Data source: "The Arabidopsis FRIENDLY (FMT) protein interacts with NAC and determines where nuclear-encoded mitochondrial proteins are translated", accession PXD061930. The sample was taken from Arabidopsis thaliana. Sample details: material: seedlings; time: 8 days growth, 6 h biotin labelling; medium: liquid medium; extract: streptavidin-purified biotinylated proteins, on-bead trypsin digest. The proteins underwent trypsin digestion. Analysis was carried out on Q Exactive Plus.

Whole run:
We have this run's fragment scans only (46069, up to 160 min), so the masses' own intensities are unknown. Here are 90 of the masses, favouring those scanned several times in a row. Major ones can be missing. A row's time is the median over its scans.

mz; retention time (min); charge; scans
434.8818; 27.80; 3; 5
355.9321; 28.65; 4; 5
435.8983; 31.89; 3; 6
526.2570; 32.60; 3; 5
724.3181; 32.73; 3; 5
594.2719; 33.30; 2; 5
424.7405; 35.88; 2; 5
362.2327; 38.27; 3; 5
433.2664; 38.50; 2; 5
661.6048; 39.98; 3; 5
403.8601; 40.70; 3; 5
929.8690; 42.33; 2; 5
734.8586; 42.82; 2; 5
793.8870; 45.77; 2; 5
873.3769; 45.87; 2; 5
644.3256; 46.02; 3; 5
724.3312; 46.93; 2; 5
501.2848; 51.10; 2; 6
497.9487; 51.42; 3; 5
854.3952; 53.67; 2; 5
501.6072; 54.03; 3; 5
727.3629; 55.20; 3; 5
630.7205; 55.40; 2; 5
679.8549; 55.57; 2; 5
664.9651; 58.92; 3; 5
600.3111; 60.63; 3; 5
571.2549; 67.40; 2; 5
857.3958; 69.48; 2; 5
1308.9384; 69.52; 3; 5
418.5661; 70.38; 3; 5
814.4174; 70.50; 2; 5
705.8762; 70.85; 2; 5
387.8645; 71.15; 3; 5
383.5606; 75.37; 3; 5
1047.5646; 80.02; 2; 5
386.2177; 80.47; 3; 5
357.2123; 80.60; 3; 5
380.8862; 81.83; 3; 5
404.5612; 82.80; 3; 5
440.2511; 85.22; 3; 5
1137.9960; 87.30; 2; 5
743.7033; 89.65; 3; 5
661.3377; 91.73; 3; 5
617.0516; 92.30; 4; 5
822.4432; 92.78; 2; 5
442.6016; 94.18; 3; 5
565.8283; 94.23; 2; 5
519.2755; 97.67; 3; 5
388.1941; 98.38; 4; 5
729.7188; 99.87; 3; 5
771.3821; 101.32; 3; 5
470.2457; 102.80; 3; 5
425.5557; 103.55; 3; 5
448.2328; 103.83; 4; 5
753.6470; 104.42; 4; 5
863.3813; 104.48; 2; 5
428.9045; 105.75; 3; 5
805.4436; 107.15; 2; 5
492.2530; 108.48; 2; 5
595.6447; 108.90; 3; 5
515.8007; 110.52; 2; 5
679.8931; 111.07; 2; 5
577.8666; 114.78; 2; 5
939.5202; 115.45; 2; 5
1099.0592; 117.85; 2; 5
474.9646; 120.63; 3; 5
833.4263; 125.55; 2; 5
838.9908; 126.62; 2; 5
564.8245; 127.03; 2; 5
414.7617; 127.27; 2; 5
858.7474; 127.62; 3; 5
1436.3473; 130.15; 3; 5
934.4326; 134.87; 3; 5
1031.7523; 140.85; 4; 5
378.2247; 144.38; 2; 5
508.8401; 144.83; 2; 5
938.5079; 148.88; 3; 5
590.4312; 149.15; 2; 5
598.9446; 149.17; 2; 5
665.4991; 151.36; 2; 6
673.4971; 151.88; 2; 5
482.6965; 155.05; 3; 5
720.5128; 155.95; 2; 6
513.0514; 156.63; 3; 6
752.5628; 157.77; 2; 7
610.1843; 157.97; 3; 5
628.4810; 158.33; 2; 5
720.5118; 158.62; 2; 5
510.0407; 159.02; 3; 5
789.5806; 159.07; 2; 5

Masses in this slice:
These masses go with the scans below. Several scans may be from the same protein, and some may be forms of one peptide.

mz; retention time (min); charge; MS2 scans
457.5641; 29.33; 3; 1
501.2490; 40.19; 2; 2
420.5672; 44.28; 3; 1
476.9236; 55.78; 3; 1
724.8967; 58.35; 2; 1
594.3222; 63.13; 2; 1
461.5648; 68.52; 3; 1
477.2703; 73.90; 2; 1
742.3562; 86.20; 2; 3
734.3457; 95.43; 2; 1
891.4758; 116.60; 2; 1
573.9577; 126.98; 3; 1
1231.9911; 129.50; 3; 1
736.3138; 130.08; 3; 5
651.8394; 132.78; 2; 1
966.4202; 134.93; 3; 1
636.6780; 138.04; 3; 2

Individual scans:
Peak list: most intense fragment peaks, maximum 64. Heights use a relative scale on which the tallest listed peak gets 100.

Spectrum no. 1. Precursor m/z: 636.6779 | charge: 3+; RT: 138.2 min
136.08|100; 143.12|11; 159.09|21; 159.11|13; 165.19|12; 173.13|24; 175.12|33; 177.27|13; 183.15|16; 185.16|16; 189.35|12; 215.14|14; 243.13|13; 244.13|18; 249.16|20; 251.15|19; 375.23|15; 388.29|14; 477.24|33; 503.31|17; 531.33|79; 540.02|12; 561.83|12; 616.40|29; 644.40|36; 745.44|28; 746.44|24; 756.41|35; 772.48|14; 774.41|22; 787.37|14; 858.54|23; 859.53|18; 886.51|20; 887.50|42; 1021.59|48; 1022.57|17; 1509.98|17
Possible peptides: none found

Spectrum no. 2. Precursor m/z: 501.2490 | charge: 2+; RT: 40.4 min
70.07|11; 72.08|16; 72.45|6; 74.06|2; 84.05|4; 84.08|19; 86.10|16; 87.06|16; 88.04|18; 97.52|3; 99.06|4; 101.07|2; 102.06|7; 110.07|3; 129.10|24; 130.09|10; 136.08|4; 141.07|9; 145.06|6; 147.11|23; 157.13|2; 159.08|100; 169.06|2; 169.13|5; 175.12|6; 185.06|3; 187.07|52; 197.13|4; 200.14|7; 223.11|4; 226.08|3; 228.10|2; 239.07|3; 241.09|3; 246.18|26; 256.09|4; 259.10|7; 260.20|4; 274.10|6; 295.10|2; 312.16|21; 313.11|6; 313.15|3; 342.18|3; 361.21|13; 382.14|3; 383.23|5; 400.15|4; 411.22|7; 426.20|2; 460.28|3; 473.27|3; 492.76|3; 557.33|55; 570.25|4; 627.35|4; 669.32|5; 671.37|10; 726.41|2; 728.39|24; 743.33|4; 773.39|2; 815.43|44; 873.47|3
Possible peptides:
  DASGNPVDVK | very strong, 99%
Labelled peaks: 159.08 -> a2; 557.33 -> y5; 187.07 -> b2; 815.43 -> y8; 246.18 -> y2; 728.39 -> y7; 129.10 -> y1-H2O; 147.11 -> y1; 312.16 -> int PVD; 84.08 -> imm(K-NH3); 88.04 -> a1; 72.08 -> imm(V); 87.06 -> imm(N); 361.21 -> y3; 70.07 -> imm(P); 130.09 -> y1-NH3; 671.37 -> y6; 259.10 -> int SGN; 411.22 -> int PVDV; 274.10 -> b3; 313.11 -> b4-H2O; 145.06 -> int SG; 169.13 -> int PV-CO; 256.09 -> b3-H2O; 197.13 -> int PV; 460.28 -> y4; 241.09 -> int SGN-H2O; 169.06 -> b2-H2O

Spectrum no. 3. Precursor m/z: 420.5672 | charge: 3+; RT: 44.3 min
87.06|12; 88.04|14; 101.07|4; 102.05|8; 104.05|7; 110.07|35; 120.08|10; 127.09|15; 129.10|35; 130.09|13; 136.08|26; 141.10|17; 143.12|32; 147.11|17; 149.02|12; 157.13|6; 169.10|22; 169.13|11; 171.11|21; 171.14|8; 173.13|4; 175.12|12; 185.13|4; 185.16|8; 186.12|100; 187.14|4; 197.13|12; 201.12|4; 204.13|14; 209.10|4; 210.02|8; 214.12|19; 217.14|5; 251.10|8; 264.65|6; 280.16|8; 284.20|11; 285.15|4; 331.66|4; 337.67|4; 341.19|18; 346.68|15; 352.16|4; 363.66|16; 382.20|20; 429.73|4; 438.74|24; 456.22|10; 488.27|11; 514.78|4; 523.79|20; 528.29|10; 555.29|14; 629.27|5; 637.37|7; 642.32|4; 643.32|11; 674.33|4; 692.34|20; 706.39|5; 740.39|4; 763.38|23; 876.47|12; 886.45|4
Possible peptides:
  NVAVIAHVDHGK | very strong, 99%
Labelled peaks: 186.12 -> a2; 129.10 -> y1-H2O; 110.07 -> imm(H); 143.12 -> int VA-CO; 438.74 -> y8++; 763.38 -> y7; 171.11 -> int VA; 523.79 -> y10++; 692.34 -> y6; 382.20 -> y7++; 214.12 -> b2; 341.19 -> y3; 147.11 -> y1; 346.68 -> y6++; 555.29 -> y5; 88.04 -> imm(D); 204.13 -> y2; 130.09 -> y1-NH3; 87.06 -> a1; 876.47 -> y8; 488.27 -> y9++; 284.20 -> int AVI; 456.22 -> y4; 157.13 -> int IA-CO; 352.16 -> int HVD; 337.67 -> y6-H2O++; 514.78 -> y10-H2O++; 429.73 -> y8-H2O++; 209.10 -> int AH; 674.33 -> y6-H2O; 185.13 -> int IA; 285.15 -> b3

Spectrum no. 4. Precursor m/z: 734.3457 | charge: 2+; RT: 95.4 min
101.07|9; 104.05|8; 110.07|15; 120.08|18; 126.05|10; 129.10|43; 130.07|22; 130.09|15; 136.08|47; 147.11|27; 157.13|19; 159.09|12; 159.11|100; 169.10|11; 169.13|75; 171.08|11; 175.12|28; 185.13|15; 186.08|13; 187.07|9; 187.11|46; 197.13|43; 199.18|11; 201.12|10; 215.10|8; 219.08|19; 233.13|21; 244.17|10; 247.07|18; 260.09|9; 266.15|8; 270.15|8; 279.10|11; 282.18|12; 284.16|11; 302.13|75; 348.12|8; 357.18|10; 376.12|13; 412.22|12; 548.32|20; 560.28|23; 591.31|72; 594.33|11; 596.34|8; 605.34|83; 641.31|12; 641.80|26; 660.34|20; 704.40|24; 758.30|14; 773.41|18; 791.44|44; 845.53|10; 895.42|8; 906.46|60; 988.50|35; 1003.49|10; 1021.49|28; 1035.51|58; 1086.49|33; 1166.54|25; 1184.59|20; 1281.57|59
Possible peptides:
  SVDMEDSVGPLYR | very strong, 99%
Labelled peaks: 159.11 -> a2; 605.34 -> y5; 302.13 -> b3; 906.46 -> y8; 1281.57 -> y11; 1035.51 -> y9; 136.08 -> imm(Y); 187.11 -> b2; 791.44 -> y7; 175.12 -> y1; 1166.54 -> y10; 704.40 -> y6; 548.32 -> y4; 219.08 -> int DM-CO; 247.07 -> int DM; 376.12 -> int DME; 169.10 -> b2-H2O; 215.10 -> int VD; 104.05 -> imm(M)

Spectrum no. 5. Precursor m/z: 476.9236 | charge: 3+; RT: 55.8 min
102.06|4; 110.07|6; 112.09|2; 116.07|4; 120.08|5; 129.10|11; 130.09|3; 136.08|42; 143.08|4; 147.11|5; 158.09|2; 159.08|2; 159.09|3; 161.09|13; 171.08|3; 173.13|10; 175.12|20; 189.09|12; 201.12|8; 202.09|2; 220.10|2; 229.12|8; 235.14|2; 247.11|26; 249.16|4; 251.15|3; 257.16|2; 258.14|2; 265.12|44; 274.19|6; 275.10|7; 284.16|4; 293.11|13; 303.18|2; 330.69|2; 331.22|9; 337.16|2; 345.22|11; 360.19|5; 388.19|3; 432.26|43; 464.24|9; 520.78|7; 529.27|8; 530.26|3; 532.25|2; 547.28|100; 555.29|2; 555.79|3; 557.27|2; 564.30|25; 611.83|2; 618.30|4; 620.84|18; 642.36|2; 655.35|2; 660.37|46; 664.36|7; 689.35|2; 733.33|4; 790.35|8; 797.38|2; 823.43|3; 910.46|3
Possible peptides:
  TSLSIGSTHVDRR | very strong, 99%
Labelled peaks: 564.30 -> y10++; 175.12 -> y1; 620.84 -> y11++; 161.09 -> a2; 189.09 -> b2; 331.22 -> y2; 464.24 -> y8++; 520.78 -> y9++; 664.36 -> y12++; 110.07 -> imm(H); 284.16 -> b3-H2O; 171.08 -> b2-H2O; 555.79 -> y10-NH3++; 611.83 -> y11-H2O++; 655.35 -> y12-H2O++; 258.14 -> int SIG; 555.29 -> y10-H2O++; 112.09 -> imm(R-NH3); 158.09 -> y1-NH3
Probable co-eluting peptide: EYIDSAVR (2+), giving 274.19 -> y2; 293.11 -> b2; 345.22 -> y3; 432.26 -> y4; 547.28 -> y5; 660.37 -> y6; 823.43 -> y7

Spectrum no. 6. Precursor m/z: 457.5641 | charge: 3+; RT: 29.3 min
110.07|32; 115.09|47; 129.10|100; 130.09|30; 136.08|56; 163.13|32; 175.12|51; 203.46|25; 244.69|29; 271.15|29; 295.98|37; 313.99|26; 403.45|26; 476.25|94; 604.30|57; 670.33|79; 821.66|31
Possible peptides:
  RNPTGSGPQSVDR | strong, 90%
Labelled peaks: 476.25 -> y4; 670.33 -> b7; 604.30 -> y5; 175.12 -> y1; 271.15 -> b2

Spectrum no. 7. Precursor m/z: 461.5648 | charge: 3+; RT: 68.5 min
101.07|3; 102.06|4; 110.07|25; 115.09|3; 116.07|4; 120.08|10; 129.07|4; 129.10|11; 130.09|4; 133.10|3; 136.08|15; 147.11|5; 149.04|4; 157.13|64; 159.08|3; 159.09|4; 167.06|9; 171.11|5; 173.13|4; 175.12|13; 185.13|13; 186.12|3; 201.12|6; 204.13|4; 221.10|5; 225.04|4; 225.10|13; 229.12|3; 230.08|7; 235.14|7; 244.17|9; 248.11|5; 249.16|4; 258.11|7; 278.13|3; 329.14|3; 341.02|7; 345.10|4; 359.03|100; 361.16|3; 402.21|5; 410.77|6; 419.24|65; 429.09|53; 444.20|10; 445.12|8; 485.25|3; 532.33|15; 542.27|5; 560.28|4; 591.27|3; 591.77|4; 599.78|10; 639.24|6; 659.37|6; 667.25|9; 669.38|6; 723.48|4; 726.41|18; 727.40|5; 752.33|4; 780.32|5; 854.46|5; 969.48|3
Possible peptides:
  ALDNDQGHIPFR | very strong, 99%
Labelled peaks: 419.24 -> y3; 157.13 -> a2; 110.07 -> imm(H); 726.41 -> y6; 532.33 -> y4; 175.12 -> y1; 185.13 -> b2; 599.78 -> y10++; 120.08 -> imm(F); 669.38 -> y5; 542.27 -> y9++; 402.21 -> y3-NH3; 854.46 -> y7; 345.10 -> int DND; 591.77 -> y10-NH3++ isotope; 969.48 -> y8; 101.07 -> imm(Q); 485.25 -> y8++; 591.27 -> y10-NH3++

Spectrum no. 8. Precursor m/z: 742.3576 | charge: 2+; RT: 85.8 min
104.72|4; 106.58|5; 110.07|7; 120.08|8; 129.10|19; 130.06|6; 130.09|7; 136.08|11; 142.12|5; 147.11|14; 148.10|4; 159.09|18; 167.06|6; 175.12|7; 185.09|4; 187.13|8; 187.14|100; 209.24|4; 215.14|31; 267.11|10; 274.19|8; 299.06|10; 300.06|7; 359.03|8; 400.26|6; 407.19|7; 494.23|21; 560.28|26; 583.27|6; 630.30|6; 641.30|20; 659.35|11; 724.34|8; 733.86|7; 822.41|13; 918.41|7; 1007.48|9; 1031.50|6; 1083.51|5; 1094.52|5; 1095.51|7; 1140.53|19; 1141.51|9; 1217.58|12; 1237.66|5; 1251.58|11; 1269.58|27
Possible peptides:
  TIEGTNQVFSMEK | very strong, 99%
Labelled peaks: 187.14 -> a2; 215.14 -> b2; 1269.58 -> y11; 494.23 -> y4; 641.30 -> y5; 129.10 -> y1-H2O; 1140.53 -> y10; 147.11 -> y1; 1251.58 -> y11-H2O; 120.08 -> imm(F); 733.86 -> prec-NH3++; 407.19 -> y3; 130.09 -> y1-NH3; 1083.51 -> y9

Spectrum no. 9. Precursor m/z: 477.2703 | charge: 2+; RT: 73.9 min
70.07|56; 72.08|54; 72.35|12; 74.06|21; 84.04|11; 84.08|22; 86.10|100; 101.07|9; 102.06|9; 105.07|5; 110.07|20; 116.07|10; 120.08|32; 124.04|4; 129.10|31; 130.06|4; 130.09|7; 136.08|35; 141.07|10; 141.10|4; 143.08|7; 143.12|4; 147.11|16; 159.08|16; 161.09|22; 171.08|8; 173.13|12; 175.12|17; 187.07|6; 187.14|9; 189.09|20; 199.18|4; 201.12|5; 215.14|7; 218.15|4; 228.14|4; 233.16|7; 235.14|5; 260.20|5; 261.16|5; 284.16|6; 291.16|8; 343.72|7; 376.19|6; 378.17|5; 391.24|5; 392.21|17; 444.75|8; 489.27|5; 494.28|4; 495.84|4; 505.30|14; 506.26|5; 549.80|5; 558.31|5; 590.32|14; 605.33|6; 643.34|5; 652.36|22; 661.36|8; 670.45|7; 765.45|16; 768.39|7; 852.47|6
Possible peptides:
  TSLFLTGSK | very strong, 99%
Labelled peaks: 86.10 -> imm(L/I); 120.08 -> imm(F); 129.10 -> y1-H2O; 84.08 -> imm(K-NH3); 161.09 -> a2; 652.36 -> y6; 74.06 -> a1; 189.09 -> b2; 392.21 -> y4; 147.11 -> y1; 765.45 -> y7; 505.30 -> y5; 171.08 -> b2-H2O; 291.16 -> y3; 130.09 -> y1-NH3; 852.47 -> y8; 284.16 -> b3-H2O

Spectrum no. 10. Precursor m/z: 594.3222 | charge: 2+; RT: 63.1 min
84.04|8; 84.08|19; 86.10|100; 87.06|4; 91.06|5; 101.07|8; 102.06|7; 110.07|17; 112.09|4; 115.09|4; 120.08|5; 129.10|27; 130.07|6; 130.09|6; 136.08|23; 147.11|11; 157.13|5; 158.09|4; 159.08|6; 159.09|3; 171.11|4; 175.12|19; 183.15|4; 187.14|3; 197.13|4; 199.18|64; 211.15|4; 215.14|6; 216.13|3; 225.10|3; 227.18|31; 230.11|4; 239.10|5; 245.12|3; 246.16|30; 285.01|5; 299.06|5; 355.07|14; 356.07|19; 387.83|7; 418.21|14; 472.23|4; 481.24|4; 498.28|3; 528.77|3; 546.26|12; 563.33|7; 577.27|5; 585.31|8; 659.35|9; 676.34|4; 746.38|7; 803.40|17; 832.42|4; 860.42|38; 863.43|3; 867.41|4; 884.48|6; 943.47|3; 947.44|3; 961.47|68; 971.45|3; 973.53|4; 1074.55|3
Possible peptides:
  LLTGGSLQGDAR | very strong, 99%
Labelled peaks: 86.10 -> imm(L/I); 961.47 -> y10; 199.18 -> a2; 860.42 -> y9; 227.18 -> b2; 246.16 -> y2; 175.12 -> y1; 803.40 -> y8; 418.21 -> y4; 546.26 -> y5; 659.35 -> y6; 84.04 -> imm(Q-NH3); 101.07 -> imm(Q); 585.31 -> prec-H2O++; 746.38 -> y7; 159.08 -> int TG; 215.14 -> int LT; 472.23 -> y10-H2O++; 112.09 -> imm(R-NH3); 158.09 -> y1-NH3; 197.13 -> int LT-H2O; 481.24 -> y10++; 943.47 -> y10-H2O; 1074.55 -> y11; 528.77 -> y11-H2O++; 187.14 -> int LT-CO

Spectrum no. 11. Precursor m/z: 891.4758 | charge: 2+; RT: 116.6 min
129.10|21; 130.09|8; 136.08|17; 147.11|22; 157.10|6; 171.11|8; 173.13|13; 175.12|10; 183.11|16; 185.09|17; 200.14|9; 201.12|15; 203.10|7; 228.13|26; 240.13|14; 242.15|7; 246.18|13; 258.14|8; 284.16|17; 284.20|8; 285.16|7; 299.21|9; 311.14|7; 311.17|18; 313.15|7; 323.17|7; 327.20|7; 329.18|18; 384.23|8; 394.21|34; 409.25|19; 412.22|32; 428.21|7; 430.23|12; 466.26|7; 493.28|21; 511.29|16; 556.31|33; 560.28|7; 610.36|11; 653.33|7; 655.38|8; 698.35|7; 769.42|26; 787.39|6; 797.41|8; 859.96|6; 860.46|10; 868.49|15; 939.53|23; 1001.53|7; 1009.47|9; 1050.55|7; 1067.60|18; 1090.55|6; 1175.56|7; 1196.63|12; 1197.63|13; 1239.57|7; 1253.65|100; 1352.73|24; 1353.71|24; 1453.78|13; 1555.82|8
Possible peptides:
  AGVTTVGEQAVNVFYVK | very strong, 99%
Labelled peaks: 1253.65 -> y11; 556.31 -> y4; 412.22 -> b5-H2O; 228.13 -> b3; 769.42 -> y6; 1352.73 -> y12; 939.53 -> y8; 147.11 -> y1; 129.10 -> y1-H2O; 409.25 -> y3; 311.17 -> b4-H2O; 1067.60 -> y9; 329.18 -> b4; 185.09 -> int TT-H2O; 136.08 -> imm(Y); 183.11 -> int VT-H2O; 511.29 -> b6-H2O; 868.49 -> y7; 201.12 -> int VT; 240.13 -> int GVT-H2O; 1197.63 -> y10 isotope; 246.18 -> y2; 173.13 -> int VT-CO; 1453.78 -> y13; 1196.63 -> y10; 430.23 -> b5; 200.14 -> a3; 130.09 -> y1-NH3; 171.11 -> int AV; 384.23 -> int AVNV; 655.38 -> y5; 258.14 -> int GVT; 311.14 -> int FY; 428.21 -> int EQAV; 285.16 -> int AVN; 1050.55 -> y9-NH3; 203.10 -> int TT; 157.10 -> int GV

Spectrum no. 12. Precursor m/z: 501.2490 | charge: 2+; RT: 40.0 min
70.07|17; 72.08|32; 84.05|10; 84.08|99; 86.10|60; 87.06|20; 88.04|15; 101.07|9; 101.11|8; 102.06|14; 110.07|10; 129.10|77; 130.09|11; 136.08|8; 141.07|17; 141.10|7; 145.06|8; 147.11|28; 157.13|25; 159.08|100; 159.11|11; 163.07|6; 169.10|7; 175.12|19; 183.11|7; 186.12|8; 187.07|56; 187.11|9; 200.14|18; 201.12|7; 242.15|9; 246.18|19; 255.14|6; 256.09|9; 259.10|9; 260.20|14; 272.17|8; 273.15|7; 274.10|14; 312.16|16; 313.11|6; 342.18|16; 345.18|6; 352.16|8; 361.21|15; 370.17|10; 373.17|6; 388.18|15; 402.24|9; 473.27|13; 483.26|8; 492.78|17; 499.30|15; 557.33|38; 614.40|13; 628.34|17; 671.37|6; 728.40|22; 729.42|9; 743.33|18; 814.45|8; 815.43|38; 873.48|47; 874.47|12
The same precursor as scan 2 and at about the same time. Shared peaks include that scan's b3, y1, y2, y3, y5, y6, y7 and y8.
Possible peptides:
  DASGNPVDVK | very strong, 99%
Labelled peaks: 159.08 -> a2; 84.08 -> imm(K-NH3); 129.10 -> y1-H2O; 187.07 -> b2; 557.33 -> y5; 815.43 -> y8; 72.08 -> imm(V); 147.11 -> y1; 728.40 -> y7; 87.06 -> imm(N); 246.18 -> y2; 70.07 -> imm(P); 312.16 -> int PVD; 88.04 -> a1; 361.21 -> y3; 274.10 -> b3; 130.09 -> y1-NH3; 256.09 -> b3-H2O; 259.10 -> int SGN; 101.11 -> imm(K); 313.11 -> b4-H2O; 671.37 -> y6
Probable co-eluting peptide: KGSDLVQVR (2+), giving 175.12 -> y1; 186.12 -> b2; 273.15 -> b3; 388.18 -> b4; 402.24 -> y3; 614.40 -> y5; 873.48 -> y8

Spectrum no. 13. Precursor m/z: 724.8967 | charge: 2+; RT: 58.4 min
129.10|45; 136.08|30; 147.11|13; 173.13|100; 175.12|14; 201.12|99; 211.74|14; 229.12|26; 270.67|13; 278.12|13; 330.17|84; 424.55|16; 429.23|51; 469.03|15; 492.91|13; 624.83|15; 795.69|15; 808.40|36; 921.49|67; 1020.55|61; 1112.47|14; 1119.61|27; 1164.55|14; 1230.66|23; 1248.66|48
Possible peptides:
  TVEVVLTDTSEKK | very strong, 99%
Labelled peaks: 173.13 -> a2; 201.12 -> b2; 330.17 -> b3; 921.49 -> y8; 1020.55 -> y9; 429.23 -> b4; 1248.66 -> y11; 129.10 -> y1-H2O; 808.40 -> y7; 1119.61 -> y10; 229.12 -> int VE; 1230.66 -> y11-H2O; 624.83 -> y11++; 147.11 -> y1

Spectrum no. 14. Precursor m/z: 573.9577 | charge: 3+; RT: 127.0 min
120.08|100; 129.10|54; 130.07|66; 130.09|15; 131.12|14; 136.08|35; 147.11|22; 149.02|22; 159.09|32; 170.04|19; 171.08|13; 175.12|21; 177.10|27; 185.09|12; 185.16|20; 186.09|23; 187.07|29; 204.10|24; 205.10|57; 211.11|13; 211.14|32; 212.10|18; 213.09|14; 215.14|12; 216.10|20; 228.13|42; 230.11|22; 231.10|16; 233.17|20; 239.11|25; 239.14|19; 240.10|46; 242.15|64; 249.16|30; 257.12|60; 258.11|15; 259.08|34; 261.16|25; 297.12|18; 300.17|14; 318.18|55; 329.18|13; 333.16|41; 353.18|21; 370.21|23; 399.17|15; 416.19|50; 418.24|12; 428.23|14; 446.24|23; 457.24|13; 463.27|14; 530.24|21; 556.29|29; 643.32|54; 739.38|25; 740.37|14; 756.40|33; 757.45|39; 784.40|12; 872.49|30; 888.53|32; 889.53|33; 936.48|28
Possible peptides: unassigned

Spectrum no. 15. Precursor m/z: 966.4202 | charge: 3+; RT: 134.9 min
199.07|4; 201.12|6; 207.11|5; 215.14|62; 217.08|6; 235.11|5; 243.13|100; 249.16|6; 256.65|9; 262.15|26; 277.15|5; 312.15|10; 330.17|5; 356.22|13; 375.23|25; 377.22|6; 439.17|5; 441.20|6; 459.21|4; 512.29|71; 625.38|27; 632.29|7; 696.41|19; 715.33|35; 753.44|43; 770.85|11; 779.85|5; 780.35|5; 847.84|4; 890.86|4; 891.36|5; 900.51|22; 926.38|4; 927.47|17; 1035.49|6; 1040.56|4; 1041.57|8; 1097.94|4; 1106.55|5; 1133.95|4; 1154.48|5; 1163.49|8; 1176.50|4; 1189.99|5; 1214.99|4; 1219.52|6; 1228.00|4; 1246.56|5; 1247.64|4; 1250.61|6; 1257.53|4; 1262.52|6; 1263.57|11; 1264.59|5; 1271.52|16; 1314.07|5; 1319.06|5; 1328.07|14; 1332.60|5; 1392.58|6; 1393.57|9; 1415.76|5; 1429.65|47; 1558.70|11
Possible peptides: not identified

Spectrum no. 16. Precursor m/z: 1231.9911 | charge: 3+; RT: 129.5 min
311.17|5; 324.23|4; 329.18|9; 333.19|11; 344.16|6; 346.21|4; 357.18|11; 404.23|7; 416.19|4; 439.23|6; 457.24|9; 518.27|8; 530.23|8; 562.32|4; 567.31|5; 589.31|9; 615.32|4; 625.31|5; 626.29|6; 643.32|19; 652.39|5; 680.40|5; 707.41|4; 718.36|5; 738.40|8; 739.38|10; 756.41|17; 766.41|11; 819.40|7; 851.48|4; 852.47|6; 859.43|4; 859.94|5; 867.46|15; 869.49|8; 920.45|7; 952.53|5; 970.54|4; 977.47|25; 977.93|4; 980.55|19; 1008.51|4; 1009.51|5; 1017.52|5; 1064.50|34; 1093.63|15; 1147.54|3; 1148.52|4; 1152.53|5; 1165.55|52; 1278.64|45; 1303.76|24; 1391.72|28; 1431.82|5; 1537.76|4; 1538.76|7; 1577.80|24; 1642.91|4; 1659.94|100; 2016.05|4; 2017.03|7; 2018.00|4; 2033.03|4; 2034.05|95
Possible peptides: no reliable match

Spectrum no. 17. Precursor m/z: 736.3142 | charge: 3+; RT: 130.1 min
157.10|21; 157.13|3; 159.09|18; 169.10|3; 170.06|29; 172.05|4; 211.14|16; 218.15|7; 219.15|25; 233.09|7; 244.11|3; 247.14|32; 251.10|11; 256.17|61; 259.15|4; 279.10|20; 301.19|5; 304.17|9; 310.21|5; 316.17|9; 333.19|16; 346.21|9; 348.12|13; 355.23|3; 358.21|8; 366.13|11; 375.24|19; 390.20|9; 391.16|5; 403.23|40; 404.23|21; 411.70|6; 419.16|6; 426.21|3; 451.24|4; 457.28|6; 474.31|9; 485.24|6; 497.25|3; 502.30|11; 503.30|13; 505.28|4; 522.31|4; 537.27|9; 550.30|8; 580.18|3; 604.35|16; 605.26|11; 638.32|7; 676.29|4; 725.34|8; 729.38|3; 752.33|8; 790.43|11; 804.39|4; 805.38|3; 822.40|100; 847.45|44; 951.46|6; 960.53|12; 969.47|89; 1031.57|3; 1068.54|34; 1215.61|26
Possible peptides: unidentified

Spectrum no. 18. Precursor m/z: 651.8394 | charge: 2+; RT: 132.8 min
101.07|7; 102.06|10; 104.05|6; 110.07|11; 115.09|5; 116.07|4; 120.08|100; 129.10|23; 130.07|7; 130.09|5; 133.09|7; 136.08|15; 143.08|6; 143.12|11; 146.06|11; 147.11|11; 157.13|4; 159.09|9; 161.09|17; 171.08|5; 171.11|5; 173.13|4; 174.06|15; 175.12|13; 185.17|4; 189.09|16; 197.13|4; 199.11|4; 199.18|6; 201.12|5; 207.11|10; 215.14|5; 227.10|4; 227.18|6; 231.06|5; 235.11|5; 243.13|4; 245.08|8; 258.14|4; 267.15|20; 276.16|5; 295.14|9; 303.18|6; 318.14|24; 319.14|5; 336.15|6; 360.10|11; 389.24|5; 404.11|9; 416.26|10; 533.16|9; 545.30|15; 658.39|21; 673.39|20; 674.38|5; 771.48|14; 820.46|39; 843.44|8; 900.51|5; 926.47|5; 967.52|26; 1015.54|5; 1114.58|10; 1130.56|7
Possible peptides:
  TSFFFGNLLEK | very strong, 99%
Labelled peaks: 120.08 -> imm(F); 820.46 -> y7; 967.52 -> y8; 318.14 -> b3-H2O; 129.10 -> y1-H2O; 267.15 -> int FF-CO; 673.39 -> y6; 161.09 -> a2; 189.09 -> b2; 147.11 -> y1; 102.06 -> imm(E); 207.11 -> int SF-CO; 295.14 -> int FF; 336.15 -> b3; 199.18 -> int LL-CO; 227.18 -> int LL; 235.11 -> int SF; 130.09 -> y1-NH3; 276.16 -> y2; 215.14 -> int LE-CO; 171.08 -> b2-H2O; 389.24 -> y3; 258.14 -> y2-H2O; 243.13 -> int LE

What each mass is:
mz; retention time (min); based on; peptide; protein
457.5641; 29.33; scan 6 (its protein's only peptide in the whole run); RNPTGSGPQSVDR; LARP1C (rests on one peptide)
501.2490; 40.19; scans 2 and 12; DASGNPVDVK; ACR3
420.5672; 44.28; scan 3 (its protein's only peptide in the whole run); NVAVIAHVDHGK; Elongation factor family protein (F4IPW5) (rests on one peptide)
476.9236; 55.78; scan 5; TSLSIGSTHVDRR; ACR3
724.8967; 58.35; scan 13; TVEVVLTDTSEKK; AIG2B
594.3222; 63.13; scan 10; LLTGGSLQGDAR; FKFBP
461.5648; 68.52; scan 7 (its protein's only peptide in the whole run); ALDNDQGHIPFR; KIN13B (rests on one peptide)
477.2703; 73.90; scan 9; TSLFLTGSK; Transducin family protein / WD-40 repeat family protein (F4IJ68)
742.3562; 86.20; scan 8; TIEGTNQVFSMEK; Transducin family protein / WD-40 repeat family protein (F4IJ68)
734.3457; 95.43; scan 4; SVDMEDSVGPLYR; WNK1
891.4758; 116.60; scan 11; AGVTTVGEQAVNVFYVK; ACR3
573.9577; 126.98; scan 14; unknown; -
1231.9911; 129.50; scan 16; unknown; -
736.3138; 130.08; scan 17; unknown; -
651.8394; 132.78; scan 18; TSFFFGNLLEK; ACR3
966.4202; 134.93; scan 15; unknown; -
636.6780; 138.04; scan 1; unknown; -

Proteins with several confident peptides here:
- Scans 2, 5, 11, 12 and 18: 4 peptides of ACT domain-containing protein ACR3 (ACR3, O49285). These scans cover residues 213-225, 373-399 and 440-450 of its 453 residues.
- Scans 8 and 9: 2 peptides of Transducin family protein / WD-40 repeat family protein (At2g46560, F4IJ68). These scans cover residues 335-347 and 2429-2437 of its 2513 residues.